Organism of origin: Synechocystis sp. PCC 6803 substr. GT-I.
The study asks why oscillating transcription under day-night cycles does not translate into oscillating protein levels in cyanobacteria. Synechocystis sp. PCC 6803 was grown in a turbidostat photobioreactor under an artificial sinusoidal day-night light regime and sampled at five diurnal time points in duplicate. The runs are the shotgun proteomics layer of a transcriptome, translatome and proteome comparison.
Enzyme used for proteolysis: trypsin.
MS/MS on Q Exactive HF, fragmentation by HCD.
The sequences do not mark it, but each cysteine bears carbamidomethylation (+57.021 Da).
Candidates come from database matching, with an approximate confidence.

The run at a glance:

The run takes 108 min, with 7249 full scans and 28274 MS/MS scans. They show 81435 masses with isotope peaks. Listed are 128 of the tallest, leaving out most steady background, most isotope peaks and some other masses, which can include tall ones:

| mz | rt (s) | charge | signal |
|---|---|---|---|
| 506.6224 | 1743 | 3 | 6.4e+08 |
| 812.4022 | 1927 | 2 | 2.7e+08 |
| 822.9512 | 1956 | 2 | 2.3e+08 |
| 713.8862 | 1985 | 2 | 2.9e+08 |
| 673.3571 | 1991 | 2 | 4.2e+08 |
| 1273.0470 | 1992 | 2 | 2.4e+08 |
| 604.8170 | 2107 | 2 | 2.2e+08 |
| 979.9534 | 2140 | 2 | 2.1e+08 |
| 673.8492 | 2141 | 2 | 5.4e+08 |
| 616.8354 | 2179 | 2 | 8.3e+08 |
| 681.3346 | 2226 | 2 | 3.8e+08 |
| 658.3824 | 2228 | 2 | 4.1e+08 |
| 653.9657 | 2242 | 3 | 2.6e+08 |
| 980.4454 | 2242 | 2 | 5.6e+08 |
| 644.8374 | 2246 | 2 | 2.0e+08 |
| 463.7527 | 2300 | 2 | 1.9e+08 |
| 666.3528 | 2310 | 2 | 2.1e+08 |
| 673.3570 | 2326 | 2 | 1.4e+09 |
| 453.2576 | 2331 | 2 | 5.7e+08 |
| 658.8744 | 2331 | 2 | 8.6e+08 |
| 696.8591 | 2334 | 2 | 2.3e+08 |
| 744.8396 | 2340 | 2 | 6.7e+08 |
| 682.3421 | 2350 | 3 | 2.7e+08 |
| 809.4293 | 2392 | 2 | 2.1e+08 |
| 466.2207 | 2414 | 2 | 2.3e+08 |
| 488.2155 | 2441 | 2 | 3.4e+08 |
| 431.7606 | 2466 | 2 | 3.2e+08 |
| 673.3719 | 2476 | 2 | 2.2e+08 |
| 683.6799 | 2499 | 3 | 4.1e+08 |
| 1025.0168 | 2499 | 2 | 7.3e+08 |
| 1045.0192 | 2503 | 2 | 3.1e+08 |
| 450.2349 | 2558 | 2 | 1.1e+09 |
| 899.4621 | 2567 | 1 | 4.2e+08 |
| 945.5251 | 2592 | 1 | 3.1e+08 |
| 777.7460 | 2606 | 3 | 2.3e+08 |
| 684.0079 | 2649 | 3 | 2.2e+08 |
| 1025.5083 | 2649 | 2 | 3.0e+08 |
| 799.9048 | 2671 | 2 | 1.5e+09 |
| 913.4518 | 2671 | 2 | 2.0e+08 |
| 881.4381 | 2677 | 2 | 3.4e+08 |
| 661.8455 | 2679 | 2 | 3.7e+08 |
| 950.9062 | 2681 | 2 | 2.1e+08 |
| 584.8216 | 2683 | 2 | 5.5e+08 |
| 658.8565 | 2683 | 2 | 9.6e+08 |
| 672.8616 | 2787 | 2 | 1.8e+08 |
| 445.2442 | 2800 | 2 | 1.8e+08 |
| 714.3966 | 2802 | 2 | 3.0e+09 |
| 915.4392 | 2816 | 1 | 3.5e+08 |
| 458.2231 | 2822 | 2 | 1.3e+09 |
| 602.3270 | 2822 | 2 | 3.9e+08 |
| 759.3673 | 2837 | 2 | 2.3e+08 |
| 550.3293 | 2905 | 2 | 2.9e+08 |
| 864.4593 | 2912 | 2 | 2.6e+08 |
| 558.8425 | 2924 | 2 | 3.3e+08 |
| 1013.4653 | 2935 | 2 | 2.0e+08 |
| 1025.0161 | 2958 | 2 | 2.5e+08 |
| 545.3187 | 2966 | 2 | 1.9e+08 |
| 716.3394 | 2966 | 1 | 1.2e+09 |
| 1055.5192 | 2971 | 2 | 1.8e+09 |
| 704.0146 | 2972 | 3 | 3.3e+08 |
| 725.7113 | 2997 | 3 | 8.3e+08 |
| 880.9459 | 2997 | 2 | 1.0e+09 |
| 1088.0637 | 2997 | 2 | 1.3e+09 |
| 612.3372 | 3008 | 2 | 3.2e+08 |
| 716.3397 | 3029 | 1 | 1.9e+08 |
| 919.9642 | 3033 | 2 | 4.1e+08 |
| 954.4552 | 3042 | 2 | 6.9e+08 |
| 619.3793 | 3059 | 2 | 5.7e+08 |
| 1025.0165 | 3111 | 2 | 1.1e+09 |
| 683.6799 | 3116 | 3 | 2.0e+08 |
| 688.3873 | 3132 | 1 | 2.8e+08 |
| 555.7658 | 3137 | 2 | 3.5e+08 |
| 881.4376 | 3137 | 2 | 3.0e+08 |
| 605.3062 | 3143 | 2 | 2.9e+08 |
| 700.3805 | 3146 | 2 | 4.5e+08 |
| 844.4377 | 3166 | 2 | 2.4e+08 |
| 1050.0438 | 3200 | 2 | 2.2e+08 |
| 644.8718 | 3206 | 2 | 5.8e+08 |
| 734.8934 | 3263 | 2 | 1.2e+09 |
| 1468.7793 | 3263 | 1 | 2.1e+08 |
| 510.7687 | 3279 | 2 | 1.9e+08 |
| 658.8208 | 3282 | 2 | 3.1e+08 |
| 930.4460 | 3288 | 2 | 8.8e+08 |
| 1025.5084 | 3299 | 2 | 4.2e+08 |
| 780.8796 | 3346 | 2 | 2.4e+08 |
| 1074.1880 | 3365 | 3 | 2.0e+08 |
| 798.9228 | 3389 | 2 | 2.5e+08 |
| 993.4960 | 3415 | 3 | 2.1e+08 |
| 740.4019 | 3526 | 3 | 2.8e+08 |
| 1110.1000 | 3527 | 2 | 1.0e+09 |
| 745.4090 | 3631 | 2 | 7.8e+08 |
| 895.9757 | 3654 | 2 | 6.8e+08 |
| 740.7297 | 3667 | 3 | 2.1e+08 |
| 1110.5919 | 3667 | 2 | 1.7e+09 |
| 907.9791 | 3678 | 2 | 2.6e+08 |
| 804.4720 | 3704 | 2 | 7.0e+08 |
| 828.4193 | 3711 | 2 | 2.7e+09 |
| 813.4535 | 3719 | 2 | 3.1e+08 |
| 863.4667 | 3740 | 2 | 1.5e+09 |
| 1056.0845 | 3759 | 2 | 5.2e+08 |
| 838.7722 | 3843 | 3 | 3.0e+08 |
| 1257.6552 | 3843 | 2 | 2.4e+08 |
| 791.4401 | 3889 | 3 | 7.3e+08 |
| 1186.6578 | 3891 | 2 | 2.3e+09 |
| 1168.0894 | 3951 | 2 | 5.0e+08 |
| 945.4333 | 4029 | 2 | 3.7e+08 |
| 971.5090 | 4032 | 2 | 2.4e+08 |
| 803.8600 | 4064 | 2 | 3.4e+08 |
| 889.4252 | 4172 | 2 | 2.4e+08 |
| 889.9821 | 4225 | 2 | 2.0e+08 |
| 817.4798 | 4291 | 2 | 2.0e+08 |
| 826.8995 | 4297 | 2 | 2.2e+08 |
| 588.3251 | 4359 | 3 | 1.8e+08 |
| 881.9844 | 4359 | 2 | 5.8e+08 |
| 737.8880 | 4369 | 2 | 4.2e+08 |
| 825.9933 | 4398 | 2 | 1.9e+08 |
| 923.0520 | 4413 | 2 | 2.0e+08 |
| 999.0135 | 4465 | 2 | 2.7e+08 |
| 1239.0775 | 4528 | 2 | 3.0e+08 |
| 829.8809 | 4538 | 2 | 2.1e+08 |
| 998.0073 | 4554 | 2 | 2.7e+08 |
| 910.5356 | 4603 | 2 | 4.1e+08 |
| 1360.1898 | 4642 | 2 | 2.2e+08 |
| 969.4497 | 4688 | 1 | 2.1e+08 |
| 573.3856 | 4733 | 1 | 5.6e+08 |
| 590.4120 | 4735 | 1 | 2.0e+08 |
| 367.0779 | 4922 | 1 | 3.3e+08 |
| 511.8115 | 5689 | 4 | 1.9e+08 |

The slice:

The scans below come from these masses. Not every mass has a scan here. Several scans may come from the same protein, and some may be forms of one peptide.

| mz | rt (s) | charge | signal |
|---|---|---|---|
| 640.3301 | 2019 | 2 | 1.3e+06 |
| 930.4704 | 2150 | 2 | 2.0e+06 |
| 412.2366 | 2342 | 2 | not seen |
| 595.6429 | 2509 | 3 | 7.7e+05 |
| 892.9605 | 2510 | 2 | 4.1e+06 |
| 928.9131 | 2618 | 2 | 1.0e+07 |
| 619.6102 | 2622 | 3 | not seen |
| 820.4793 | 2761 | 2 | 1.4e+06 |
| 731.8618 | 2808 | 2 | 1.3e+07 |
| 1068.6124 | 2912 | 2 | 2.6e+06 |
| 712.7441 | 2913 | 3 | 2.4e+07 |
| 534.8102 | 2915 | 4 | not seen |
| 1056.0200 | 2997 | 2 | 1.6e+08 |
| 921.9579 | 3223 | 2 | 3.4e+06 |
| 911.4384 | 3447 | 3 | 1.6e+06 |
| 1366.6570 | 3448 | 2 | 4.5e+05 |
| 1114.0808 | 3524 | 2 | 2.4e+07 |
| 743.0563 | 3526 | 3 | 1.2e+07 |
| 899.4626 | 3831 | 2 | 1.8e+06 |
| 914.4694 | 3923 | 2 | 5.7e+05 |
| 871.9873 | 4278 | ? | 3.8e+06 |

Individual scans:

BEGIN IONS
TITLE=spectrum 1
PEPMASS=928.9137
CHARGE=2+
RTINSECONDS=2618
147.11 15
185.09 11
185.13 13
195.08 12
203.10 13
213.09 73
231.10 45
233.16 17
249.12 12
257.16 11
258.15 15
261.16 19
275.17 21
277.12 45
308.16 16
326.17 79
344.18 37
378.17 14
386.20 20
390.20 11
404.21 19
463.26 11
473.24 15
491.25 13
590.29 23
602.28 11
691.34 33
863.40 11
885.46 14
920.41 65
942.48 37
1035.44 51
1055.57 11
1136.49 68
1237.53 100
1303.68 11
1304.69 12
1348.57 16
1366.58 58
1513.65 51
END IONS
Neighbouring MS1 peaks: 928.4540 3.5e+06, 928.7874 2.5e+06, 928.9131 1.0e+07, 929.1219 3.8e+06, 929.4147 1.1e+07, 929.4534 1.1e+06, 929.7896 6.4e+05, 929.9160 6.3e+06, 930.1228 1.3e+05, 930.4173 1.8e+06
Possible sequences:
* ETIFETTDGGDTWEQK: 0.99
Source protein: Photosystem II assembly lipoprotein Ycf48 (ycf48, P73069)
Peak labels:
- 147.11: y1
- 275.17: y2
- 404.21: y3
- 590.29: y4
- 691.34: y5
- 863.40: y7
- 920.41: y8
- 1035.44: y9
- 1136.49: y10
- 1237.53: y11
- 1366.58: y12
- 1513.65: y13
- 231.10: b2
- 344.18: b3
- 491.25: b4
- 257.16: y2-H2O
- 258.15: y2-NH3
- 386.20: y3-H2O
- 1348.57: y12-H2O
- 213.09: b2-H2O
- 326.17: b3-H2O
- 473.24: b4-H2O
- 602.28: b5-H2O
- 203.10: a2
- 463.26: a4
- 233.16: internal IF-CO
- 249.12: internal FE-CO
- 261.16: internal IF
- 277.12: internal FE
- 378.17: internal FET
- 390.20: internal IFE
Likely co-fragmented peptide: IAAQVEDPDNPACVTFIGPGGAGHYVK/3 at m/z 928.45, with b2 185.13, y9 885.46, y10 942.48, y11 1055.57, y13 1303.68

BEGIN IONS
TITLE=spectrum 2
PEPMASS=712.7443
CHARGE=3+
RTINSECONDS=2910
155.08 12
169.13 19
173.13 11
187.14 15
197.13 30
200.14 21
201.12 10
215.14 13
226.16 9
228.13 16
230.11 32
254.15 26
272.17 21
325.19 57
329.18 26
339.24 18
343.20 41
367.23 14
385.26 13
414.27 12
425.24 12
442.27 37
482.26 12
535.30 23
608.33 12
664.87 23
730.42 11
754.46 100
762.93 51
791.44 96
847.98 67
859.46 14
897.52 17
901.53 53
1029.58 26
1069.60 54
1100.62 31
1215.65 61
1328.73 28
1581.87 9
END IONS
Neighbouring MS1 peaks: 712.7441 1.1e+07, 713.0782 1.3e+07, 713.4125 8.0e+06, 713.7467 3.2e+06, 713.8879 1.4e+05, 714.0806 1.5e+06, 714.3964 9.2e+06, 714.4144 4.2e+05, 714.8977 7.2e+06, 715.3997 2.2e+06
Possible sequences:
* ITQVIGPVIDAQFPSGKLPR: 0.99
Source protein: ATP synthase subunit beta (atpD, P26527)
Peak labels:
- 272.17: y2
- 385.26: y3
- 754.46: y7
- 901.53: y8
- 1029.58: y9
- 1100.62: y10
- 1215.65: y11
- 608.33: y11^2+
- 1328.73: y12
- 664.87: y12^2+
- 762.93: y14^2+
- 1581.87: y15
- 791.44: y15^2+
- 847.98: y16^2+
- 897.52: y17^2+
- 215.14: b2
- 343.20: b3
- 442.27: b4
- 197.13: b2-H2O
- 325.19: b3-H2O
- 425.24: b4-NH3
- 187.14: a2
- 414.27: a4
- 155.08: internal GP
- 200.14: internal QV-CO
- 228.13: internal QV
- 230.11: internal TQ
- 254.15: internal GPV
- 329.18: internal TQV
- 339.24: internal KLP
- 367.23: internal VIGP

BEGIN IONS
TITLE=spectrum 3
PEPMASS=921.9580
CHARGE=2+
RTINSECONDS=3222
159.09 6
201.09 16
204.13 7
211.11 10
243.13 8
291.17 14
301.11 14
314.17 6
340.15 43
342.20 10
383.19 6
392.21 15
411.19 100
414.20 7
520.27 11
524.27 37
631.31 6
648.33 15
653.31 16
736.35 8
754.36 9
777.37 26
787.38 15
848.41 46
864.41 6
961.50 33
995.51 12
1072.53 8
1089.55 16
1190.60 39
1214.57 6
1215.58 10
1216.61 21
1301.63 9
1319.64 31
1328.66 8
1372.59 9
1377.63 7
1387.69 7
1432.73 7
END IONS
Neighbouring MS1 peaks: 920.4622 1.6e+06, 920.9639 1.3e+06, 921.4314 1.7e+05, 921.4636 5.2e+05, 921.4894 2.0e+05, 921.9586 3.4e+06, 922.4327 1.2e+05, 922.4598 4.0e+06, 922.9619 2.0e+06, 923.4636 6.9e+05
Possible sequences:
* (-17.03)-QVEALETQLAEQQTSGK: 0.99
Source protein: Chaperone protein ClpB 2 (clpB2, P74361)
Peak labels:
- 204.13: y2
- 291.17: y3
- 392.21: y4
- 520.27: y5
- 648.33: y6
- 777.37: y7
- 848.41: y8
- 961.50: y9
- 1089.55: y10
- 1190.60: y11
- 1319.64: y12
- 1432.73: y13
- 211.11: b2
- 340.15: b3
- 411.19: b4
- 524.27: b5
- 653.31: b6
- 754.36: b7
- 995.51: b9
- 631.31: y6-NH3
- 1072.53: y10-NH3
- 1301.63: y12-H2O
- 736.35: b7-H2O
- 864.41: b8-H2O
- 383.19: a4
- 201.09: internal EA
- 243.13: internal LE
- 314.17: internal EAL

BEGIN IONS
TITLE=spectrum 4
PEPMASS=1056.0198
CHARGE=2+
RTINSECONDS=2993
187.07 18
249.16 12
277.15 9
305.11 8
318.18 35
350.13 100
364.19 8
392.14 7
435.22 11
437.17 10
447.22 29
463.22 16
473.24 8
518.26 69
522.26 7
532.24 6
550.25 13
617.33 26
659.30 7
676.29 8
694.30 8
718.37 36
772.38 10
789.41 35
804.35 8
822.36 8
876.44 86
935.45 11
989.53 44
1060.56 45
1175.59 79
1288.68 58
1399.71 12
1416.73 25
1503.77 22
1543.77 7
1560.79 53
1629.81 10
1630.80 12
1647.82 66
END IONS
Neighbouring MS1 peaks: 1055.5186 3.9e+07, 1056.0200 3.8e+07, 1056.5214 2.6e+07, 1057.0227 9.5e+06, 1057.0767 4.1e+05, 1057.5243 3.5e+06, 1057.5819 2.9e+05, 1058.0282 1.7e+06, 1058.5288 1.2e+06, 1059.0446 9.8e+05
Possible sequences:
* GEYLSGSQLDALSATVAEGNK via the M+1 peak: 0.90
Source protein: C-phycocyanin beta subunit (cpcB, Q54714)
Peak labels:
- 318.18: y3
- 447.22: y4
- 518.26: y5
- 617.33: y6
- 718.37: y7
- 789.41: y8
- 876.44: y9
- 989.53: y10
- 1060.56: y11
- 1175.59: y12
- 1288.68: y13
- 1416.73: y14
- 1503.77: y15
- 1560.79: y16
- 1647.82: y17
- 187.07: b2
- 350.13: b3
- 463.22: b4
- 550.25: b5
- 694.30: b7
- 822.36: b8
- 935.45: b9
- 772.38: y8-NH3
- 1399.71: y14-NH3
- 1543.77: y16-NH3
- 1629.81: y17-H2O
- 1630.80: y17-NH3
- 532.24: b5-H2O
- 676.29: b7-H2O
- 804.35: b8-H2O
- 435.22: a4
- 522.26: a5
- 249.16: internal YL-CO
- 277.15: internal YL
- 364.19: internal YLS

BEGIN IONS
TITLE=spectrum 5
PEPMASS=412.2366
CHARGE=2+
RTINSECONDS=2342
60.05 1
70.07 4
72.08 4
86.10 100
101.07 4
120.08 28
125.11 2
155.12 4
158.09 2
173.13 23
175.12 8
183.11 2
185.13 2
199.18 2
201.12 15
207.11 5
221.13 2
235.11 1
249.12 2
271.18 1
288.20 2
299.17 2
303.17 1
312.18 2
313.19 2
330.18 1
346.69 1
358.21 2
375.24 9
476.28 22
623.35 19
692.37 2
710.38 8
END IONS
Possible sequences:
* LSFTSLR: 0.99
Source protein: Chaperone protein ClpB 2 (clpB2, P74361)
Peak labels:
- 175.12: y1
- 288.20: y2
- 375.24: y3
- 476.28: y4
- 623.35: y5
- 312.18: y5^2+
- 710.38: y6
- 201.12: b2
- 158.09: y1-NH3
- 271.18: y2-NH3
- 358.21: y3-NH3
- 303.17: y5-H2O^2+
- 692.37: y6-H2O
- 346.69: y6-H2O^2+
- 183.11: b2-H2O
- 330.18: b3-H2O
- 173.13: a2
- 207.11: internal SF-CO
- 221.13: internal FT-CO
- 235.11: internal SF
- 249.12: internal FT
- 60.05: immonium S
- 86.10: immonium L/I
- 120.08: immonium F

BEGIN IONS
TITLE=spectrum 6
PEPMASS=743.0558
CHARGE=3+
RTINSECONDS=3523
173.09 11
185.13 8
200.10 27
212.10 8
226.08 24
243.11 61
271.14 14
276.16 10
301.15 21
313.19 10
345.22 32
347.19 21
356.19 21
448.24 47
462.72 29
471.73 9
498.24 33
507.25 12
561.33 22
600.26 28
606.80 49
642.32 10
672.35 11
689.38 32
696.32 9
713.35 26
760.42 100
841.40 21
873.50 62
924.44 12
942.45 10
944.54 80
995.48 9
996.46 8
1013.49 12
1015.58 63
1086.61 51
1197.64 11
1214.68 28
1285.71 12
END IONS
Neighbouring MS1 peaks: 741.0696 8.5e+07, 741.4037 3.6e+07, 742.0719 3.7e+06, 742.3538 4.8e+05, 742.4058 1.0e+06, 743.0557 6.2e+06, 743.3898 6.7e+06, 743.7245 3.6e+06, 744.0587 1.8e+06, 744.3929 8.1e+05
Possible sequences:
* NQLDELQTAQAAALAQLTAEK: 0.99
Source protein: Sll1665 protein (sll1665, P72805)
Peak labels:
- 276.16: y2
- 347.19: y3
- 448.24: y4
- 561.33: y5
- 689.38: y6
- 760.42: y7
- 873.50: y8
- 944.54: y9
- 1015.58: y10
- 1086.61: y11
- 1214.68: y12
- 1285.71: y13
- 243.11: b2
- 356.19: b3
- 600.26: b5
- 713.35: b6
- 841.40: b7
- 942.45: b8
- 1013.49: b9
- 672.35: y6-NH3
- 1197.64: y12-NH3
- 226.08: b2-NH3
- 696.32: b6-NH3
- 924.44: b8-H2O
- 995.48: b9-H2O
- 996.46: b9-NH3
- 173.09: internal TA
- 185.13: internal AL
- 200.10: internal AQ
- 271.14: internal AQA
- 301.15: internal QTA
- 313.19: internal LAQ

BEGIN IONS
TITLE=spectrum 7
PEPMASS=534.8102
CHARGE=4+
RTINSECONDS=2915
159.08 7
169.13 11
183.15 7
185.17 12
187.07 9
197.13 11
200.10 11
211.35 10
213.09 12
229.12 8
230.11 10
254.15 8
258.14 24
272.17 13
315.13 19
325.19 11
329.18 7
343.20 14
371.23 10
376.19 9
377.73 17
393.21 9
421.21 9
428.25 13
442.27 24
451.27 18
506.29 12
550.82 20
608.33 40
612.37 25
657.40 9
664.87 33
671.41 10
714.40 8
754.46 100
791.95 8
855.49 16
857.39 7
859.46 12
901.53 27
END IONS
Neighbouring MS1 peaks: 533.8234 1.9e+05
The same neutral mass as scan 2, at another charge and at about the same time. Recurring here: that scan's b3, b4, y2, y7, y8, y11^2+ and y12^2+.
Possible sequences:
* ITQVIGPVIDAQFPSGKLPR: 0.99
Source protein: ATP synthase subunit beta (atpD, P26527)
Peak labels:
- 272.17: y2
- 657.40: y6
- 754.46: y7
- 377.73: y7^2+
- 901.53: y8
- 451.27: y8^2+
- 550.82: y10^2+
- 608.33: y11^2+
- 664.87: y12^2+
- 714.40: y13^2+
- 343.20: b3
- 442.27: b4
- 612.37: b6
- 506.29: y9-H2O^2+
- 197.13: b2-H2O
- 325.19: b3-H2O
- 159.08: internal DA-CO
- 187.07: internal DA
- 200.10: internal AQ
- 229.12: internal ID
- 230.11: internal TQ
- 254.15: internal GPV
- 315.13: internal DAQ
- 329.18: internal TQV

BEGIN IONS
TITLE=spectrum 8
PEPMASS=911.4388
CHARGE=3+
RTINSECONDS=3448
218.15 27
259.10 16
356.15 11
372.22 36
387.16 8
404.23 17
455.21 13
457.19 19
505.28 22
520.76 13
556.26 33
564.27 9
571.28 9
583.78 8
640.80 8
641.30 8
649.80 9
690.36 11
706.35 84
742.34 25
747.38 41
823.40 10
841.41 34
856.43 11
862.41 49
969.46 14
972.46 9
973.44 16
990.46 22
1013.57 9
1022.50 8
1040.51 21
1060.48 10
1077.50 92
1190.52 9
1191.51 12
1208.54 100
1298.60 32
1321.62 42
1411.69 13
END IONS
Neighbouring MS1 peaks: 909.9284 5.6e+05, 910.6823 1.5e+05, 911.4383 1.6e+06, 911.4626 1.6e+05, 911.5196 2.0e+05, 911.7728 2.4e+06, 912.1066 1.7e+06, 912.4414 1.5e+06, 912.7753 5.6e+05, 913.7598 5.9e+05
Possible sequences:
* TPEEVWVAGASGNLLMSQDGGQTWAK: 0.98
Source protein: Photosystem II assembly lipoprotein Ycf48 (ycf48, P73069)
Peak labels:
- 218.15: y2
- 404.23: y3
- 505.28: y4
- 690.36: y6
- 747.38: y7
- 862.41: y8
- 990.46: y9
- 1077.50: y10
- 1208.54: y11
- 1321.62: y12
- 457.19: b4
- 556.26: b5
- 742.34: b6
- 841.41: b7
- 969.46: b9
- 1040.51: b10
- 1298.60: b13
- 1411.69: b14
- 972.46: y9-H2O
- 973.44: y9-NH3
- 1060.48: y10-NH3
- 1190.52: y11-H2O
- 1191.51: y11-NH3
- 823.40: b7-H2O
- 1022.50: b10-H2O
- 259.10: internal SGN
- 356.15: internal PEE
- 455.21: internal PEEV
- 641.30: internal PEEVW

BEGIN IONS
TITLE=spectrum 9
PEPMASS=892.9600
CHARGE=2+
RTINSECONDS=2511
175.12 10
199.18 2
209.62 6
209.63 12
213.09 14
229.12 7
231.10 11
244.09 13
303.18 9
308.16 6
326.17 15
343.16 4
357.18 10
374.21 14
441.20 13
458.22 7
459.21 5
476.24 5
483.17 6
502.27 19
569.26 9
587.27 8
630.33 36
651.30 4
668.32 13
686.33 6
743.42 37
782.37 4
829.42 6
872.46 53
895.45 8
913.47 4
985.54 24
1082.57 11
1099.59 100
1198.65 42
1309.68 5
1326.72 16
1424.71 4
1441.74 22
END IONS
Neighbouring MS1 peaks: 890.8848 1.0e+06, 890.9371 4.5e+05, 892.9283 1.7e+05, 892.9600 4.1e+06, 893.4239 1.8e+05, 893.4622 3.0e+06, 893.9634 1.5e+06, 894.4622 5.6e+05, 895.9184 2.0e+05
Possible sequences:
* ETIDQVNLEIQQAQR: 0.99
Source protein: Chaperone protein ClpB 2 (clpB2, P74361)
Peak labels:
- 175.12: y1
- 303.18: y2
- 374.21: y3
- 502.27: y4
- 630.33: y5
- 743.42: y6
- 872.46: y7
- 985.54: y8
- 1099.59: y9
- 1198.65: y10
- 1326.72: y11
- 1441.74: y12
- 231.10: b2
- 459.21: b4
- 587.27: b5
- 686.33: b6
- 913.47: b8
- 1082.57: y9-NH3
- 1309.68: y11-NH3
- 1424.71: y12-NH3
- 213.09: b2-H2O
- 326.17: b3-H2O
- 441.20: b4-H2O
- 569.26: b5-H2O
- 668.32: b6-H2O
- 782.37: b7-H2O
- 895.45: b8-H2O
- 229.12: internal ID
- 244.09: internal DQ
- 343.16: internal DQV
- 357.18: internal IDQ
- 458.22: internal TIDQ

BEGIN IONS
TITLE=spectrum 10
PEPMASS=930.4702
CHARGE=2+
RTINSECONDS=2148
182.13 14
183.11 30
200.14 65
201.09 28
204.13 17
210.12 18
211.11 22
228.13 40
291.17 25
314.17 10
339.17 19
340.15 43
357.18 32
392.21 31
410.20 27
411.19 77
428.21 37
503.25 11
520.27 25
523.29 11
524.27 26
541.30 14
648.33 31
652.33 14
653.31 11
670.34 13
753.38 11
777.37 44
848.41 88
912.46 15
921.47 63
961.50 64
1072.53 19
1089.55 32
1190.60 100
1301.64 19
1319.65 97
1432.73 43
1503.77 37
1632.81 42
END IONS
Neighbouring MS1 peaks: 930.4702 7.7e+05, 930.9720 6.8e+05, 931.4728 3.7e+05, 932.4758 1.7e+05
Relative to scan 3, the neutral mass is about 17.02 Da heavier. The peaks in common include scan 3's y6, y7, y8, y9, y10, y11, y12 and y13. Moved by the same mass: that scan's b2 to 228.13, b3 to 357.18, b4 to 428.21, b5 to 541.30, b6 to 670.34.
Possible sequences:
* QVEALETQLAEQQTSGK: 0.99
Source protein: Chaperone protein ClpB 2 (clpB2, P74361)
Peak labels:
- 204.13: y2
- 291.17: y3
- 392.21: y4
- 520.27: y5
- 648.33: y6
- 777.37: y7
- 848.41: y8
- 961.50: y9
- 1089.55: y10
- 1190.60: y11
- 1319.65: y12
- 1432.73: y13
- 1503.77: y14
- 1632.81: y15
- 228.13: b2
- 357.18: b3
- 428.21: b4
- 541.30: b5
- 670.34: b6
- 503.25: y5-NH3
- 1072.53: y10-NH3
- 1301.64: y12-H2O
- 210.12: b2-H2O
- 211.11: b2-NH3
- 339.17: b3-H2O
- 340.15: b3-NH3
- 410.20: b4-H2O
- 411.19: b4-NH3
- 523.29: b5-H2O
- 524.27: b5-NH3
- 652.33: b6-H2O
- 653.31: b6-NH3
- 753.38: b7-H2O
- 200.14: a2
- 921.47: p-H2O^2+
- 201.09: internal EA
- 314.17: internal EAL

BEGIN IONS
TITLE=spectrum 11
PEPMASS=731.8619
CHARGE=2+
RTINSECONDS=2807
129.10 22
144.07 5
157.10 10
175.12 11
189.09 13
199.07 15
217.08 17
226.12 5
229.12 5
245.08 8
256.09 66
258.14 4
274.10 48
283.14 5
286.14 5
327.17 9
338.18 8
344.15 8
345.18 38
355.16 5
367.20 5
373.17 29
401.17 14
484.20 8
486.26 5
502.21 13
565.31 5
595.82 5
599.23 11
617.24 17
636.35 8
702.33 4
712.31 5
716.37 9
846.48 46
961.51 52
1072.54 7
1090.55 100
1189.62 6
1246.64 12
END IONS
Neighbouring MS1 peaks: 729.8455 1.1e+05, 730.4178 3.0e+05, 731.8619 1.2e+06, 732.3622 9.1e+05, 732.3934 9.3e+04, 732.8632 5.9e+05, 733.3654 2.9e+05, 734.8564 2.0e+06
Possible sequences:
* DTGVEDIPANLYR: 0.99
Source protein: Photosystem II assembly lipoprotein Ycf48 (ycf48, P73069)
Peak labels:
- 175.12: y1
- 338.18: y2
- 565.31: y4
- 636.35: y5
- 367.20: y6^2+
- 846.48: y7
- 961.51: y8
- 1090.55: y9
- 1189.62: y10
- 1246.64: y11
- 217.08: b2
- 274.10: b3
- 373.17: b4
- 502.21: b5
- 617.24: b6
- 716.37: y6-NH3
- 1072.54: y9-H2O
- 199.07: b2-H2O
- 256.09: b3-H2O
- 355.16: b4-H2O
- 484.20: b5-H2O
- 599.23: b6-H2O
- 712.31: b7-H2O
- 189.09: a2
- 345.18: a4
- 129.10: internal GV-CO
- 157.10: internal GV
- 229.12: internal VE
- 245.08: internal ED
- 258.14: internal TGV
- 283.14: internal PAN
- 286.14: internal GVE
- 344.15: internal VED
- 401.17: internal GVED

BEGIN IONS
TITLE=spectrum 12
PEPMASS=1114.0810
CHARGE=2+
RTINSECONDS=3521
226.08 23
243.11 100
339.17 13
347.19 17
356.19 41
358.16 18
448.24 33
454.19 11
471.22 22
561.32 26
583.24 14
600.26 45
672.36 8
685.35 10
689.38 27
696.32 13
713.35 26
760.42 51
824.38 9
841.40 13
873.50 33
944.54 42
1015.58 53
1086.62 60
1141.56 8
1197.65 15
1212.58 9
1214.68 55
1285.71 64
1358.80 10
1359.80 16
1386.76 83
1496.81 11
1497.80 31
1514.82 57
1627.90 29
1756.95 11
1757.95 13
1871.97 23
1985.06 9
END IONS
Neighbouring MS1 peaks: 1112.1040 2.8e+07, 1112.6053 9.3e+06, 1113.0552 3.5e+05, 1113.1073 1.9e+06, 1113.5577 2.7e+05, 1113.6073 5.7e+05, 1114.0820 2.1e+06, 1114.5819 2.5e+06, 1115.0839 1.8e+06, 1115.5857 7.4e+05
The same neutral mass as scan 6, in a different charge state and at about the same time. Shared peaks include that scan's y6, y7, y8, y9, y10, y11, y12 and y13.
Possible sequences:
* NQLDELQTAQAAALAQLTAEK: 0.99
Source protein: Sll1665 protein (sll1665, P72805)
Peak labels:
- 347.19: y3
- 448.24: y4
- 561.32: y5
- 689.38: y6
- 760.42: y7
- 873.50: y8
- 944.54: y9
- 1015.58: y10
- 1086.62: y11
- 1214.68: y12
- 1285.71: y13
- 1386.76: y14
- 1514.82: y15
- 1627.90: y16
- 1756.95: y17
- 1871.97: y18
- 1985.06: y19
- 243.11: b2
- 356.19: b3
- 471.22: b4
- 600.26: b5
- 713.35: b6
- 841.40: b7
- 1141.56: b10
- 1212.58: b11
- 672.36: y6-NH3
- 1197.65: y12-NH3
- 1496.81: y15-H2O
- 1497.80: y15-NH3
- 226.08: b2-NH3
- 339.17: b3-NH3
- 454.19: b4-NH3
- 583.24: b5-NH3
- 696.32: b6-NH3
- 824.38: b7-NH3
- 685.35: a6
- 358.16: internal LDE
- 1757.95: y17 M+1

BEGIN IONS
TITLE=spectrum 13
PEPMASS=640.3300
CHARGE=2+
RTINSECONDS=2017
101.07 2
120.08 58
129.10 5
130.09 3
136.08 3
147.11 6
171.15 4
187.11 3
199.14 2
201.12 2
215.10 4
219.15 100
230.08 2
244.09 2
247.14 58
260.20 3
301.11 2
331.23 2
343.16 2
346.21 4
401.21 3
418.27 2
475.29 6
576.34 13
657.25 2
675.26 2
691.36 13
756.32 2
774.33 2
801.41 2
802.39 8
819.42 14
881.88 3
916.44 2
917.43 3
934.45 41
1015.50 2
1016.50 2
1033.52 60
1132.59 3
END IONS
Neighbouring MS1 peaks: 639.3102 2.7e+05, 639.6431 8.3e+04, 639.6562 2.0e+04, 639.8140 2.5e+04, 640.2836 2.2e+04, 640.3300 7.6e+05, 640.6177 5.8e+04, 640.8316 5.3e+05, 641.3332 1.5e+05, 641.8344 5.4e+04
Possible sequences:
* FVVDQDTGSAIK: 0.99
Source protein: peptidoglycan lytic exotransglycosylase (mltA, Q55666)
Peak labels:
- 147.11: y1
- 260.20: y2
- 331.23: y3
- 418.27: y4
- 475.29: y5
- 576.34: y6
- 691.36: y7
- 819.42: y8
- 934.45: y9
- 1033.52: y10
- 1132.59: y11
- 247.14: b2
- 346.21: b3
- 129.10: y1-H2O
- 130.09: y1-NH3
- 801.41: y8-H2O
- 802.39: y8-NH3
- 401.21: y8-H2O^2+
- 916.44: y9-H2O
- 917.43: y9-NH3
- 1015.50: y10-H2O
- 219.15: a2
- 171.15: internal VV-CO
- 187.11: internal VD-CO
- 199.14: internal VV
- 215.10: internal VD
- 244.09: internal DQ
- 343.16: internal VDQ
- 101.07: immonium Q
- 120.08: immonium F
- 1016.50: y10-H2O M+1

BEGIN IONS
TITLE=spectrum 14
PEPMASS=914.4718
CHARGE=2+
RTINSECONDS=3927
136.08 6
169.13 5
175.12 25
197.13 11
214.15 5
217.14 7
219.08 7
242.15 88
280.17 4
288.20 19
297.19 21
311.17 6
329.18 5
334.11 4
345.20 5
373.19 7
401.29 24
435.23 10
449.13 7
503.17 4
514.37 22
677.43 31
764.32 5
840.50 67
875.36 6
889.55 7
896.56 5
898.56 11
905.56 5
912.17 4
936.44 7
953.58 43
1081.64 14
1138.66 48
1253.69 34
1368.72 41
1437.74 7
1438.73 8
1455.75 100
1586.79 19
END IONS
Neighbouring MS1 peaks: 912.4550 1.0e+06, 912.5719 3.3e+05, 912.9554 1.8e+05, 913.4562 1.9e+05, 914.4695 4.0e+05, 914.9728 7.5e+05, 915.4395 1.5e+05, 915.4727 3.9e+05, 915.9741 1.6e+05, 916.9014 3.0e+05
Possible sequences:
* AGLMSDDGQIYYLLLR: 0.99
Source protein: peptidoglycan lytic exotransglycosylase (mltA, Q55666)
Peak labels:
- 175.12: y1
- 288.20: y2
- 401.29: y3
- 514.37: y4
- 677.43: y5
- 840.50: y6
- 953.58: y7
- 1081.64: y8
- 1138.66: y9
- 1253.69: y10
- 1368.72: y11
- 1455.75: y12
- 1586.79: y13
- 242.15: b3
- 373.19: b4
- 875.36: b9
- 1437.74: y12-H2O
- 1438.73: y12-NH3
- 214.15: a3
- 345.20: a4
- 219.08: internal MS
- 334.11: internal MSD
- 449.13: internal MSDD
- 136.08: immonium Y

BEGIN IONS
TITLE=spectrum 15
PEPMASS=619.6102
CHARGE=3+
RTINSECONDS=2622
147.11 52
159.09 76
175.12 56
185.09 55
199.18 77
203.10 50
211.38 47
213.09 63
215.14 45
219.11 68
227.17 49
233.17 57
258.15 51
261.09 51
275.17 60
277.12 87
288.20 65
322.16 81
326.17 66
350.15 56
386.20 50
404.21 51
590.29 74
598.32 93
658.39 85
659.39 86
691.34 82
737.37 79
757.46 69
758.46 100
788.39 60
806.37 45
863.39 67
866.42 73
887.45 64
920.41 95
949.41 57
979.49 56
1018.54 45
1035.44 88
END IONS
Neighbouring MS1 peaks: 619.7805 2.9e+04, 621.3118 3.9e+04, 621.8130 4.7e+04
Same neutral mass as scan 1, in a different charge state and at about the same time. The peaks in common include that scan's y1, y2, y3, y4, y5, y7, y8 and y9.
Possible sequences:
* ETIFETTDGGDTWEQK: 0.99
Source protein: Photosystem II assembly lipoprotein Ycf48 (ycf48, P73069)
Peak labels:
- 147.11: y1
- 275.17: y2
- 404.21: y3
- 590.29: y4
- 691.34: y5
- 806.37: y6
- 863.39: y7
- 920.41: y8
- 1035.44: y9
- 258.15: y2-NH3
- 386.20: y3-H2O
- 213.09: b2-H2O
- 326.17: b3-H2O
- 203.10: a2
- 159.09: immonium W

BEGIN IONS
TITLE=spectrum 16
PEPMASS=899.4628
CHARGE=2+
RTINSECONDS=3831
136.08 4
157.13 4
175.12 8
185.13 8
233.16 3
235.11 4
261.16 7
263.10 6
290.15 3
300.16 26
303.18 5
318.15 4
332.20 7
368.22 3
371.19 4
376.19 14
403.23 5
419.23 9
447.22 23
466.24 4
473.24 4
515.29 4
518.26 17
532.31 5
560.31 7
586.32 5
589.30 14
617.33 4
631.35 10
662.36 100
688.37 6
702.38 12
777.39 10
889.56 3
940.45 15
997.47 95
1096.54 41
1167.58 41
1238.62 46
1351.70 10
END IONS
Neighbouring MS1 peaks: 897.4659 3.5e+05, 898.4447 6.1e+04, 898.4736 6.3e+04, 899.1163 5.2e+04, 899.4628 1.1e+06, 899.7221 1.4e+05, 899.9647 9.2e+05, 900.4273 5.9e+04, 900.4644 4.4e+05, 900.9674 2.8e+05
Possible sequences:
* ALDFLAAVGYDPVYGAR: 0.99
Source protein: Chaperone protein ClpB 2 (clpB2, P74361)
Peak labels:
- 175.12: y1
- 303.18: y3
- 466.24: y4
- 662.36: y6
- 777.39: y7
- 940.45: y8
- 997.47: y9
- 1096.54: y10
- 1167.58: y11
- 1238.62: y12
- 1351.70: y13
- 185.13: b2
- 300.16: b3
- 447.22: b4
- 560.31: b5
- 631.35: b6
- 702.38: b7
- 157.13: a2
- 419.23: a4
- 532.31: a5
- 233.16: internal FL-CO
- 235.11: internal DF-CO
- 261.16: internal FL
- 263.10: internal DF
- 332.20: internal FLA
- 376.19: internal LDF
- 403.23: internal FLAA
- 136.08: immonium Y

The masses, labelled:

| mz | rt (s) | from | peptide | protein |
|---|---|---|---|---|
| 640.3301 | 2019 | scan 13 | FVVDQDTGSAIK | mltA |
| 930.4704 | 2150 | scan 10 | QVEALETQLAEQQTSGK | clpB2 |
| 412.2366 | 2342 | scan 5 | LSFTSLR | clpB2 |
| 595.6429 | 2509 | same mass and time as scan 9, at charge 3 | ETIDQVNLEIQQAQR | clpB2 |
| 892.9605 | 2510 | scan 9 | ETIDQVNLEIQQAQR | clpB2 |
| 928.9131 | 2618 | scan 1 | ETIFETTDGGDTWEQK | ycf48 |
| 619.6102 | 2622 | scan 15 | ETIFETTDGGDTWEQK | ycf48 |
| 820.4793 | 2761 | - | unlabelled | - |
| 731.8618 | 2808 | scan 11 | DTGVEDIPANLYR | ycf48 |
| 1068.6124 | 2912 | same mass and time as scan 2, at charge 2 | ITQVIGPVIDAQFPSGKLPR | atpD |
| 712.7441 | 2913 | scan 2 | ITQVIGPVIDAQFPSGKLPR | atpD |
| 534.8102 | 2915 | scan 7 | ITQVIGPVIDAQFPSGKLPR | atpD |
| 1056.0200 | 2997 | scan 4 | GEYLSGSQLDALSATVAEGNK via the M+1 peak | cpcB |
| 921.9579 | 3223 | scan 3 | (-17.03)-QVEALETQLAEQQTSGK | clpB2 |
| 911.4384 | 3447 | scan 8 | TPEEVWVAGASGNLLMSQDGGQTWAK | ycf48 |
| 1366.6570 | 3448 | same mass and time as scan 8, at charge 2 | TPEEVWVAGASGNLLMSQDGGQTWAK | ycf48 |
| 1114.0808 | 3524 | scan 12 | NQLDELQTAQAAALAQLTAEK | Sll1665 protein (P72805) |
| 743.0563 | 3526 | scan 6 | NQLDELQTAQAAALAQLTAEK | Sll1665 protein (P72805) |
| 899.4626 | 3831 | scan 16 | ALDFLAAVGYDPVYGAR | clpB2 |
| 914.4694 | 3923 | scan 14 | AGLMSDDGQIYYLLLR | mltA |
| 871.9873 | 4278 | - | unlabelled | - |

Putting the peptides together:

- Scans 1, 8, 11 and 15: 3 peptides of Photosystem II assembly lipoprotein Ycf48 (ycf48, P73069). These scans cover residues 70-85 and 273-311 of its 342 residues.
- Scans 3, 5, 9, 10 and 16: 4 peptides of Chaperone protein ClpB 2 (clpB2, P74361). These scans cover residues 479-493, 514-530, 806-822 and 860-866 of its 872 residues.
- Scans 13 and 14: 2 peptides of peptidoglycan lytic exotransglycosylase (mltA, Q55666). These scans cover residues 338-349 and 368-383 of its 383 residues.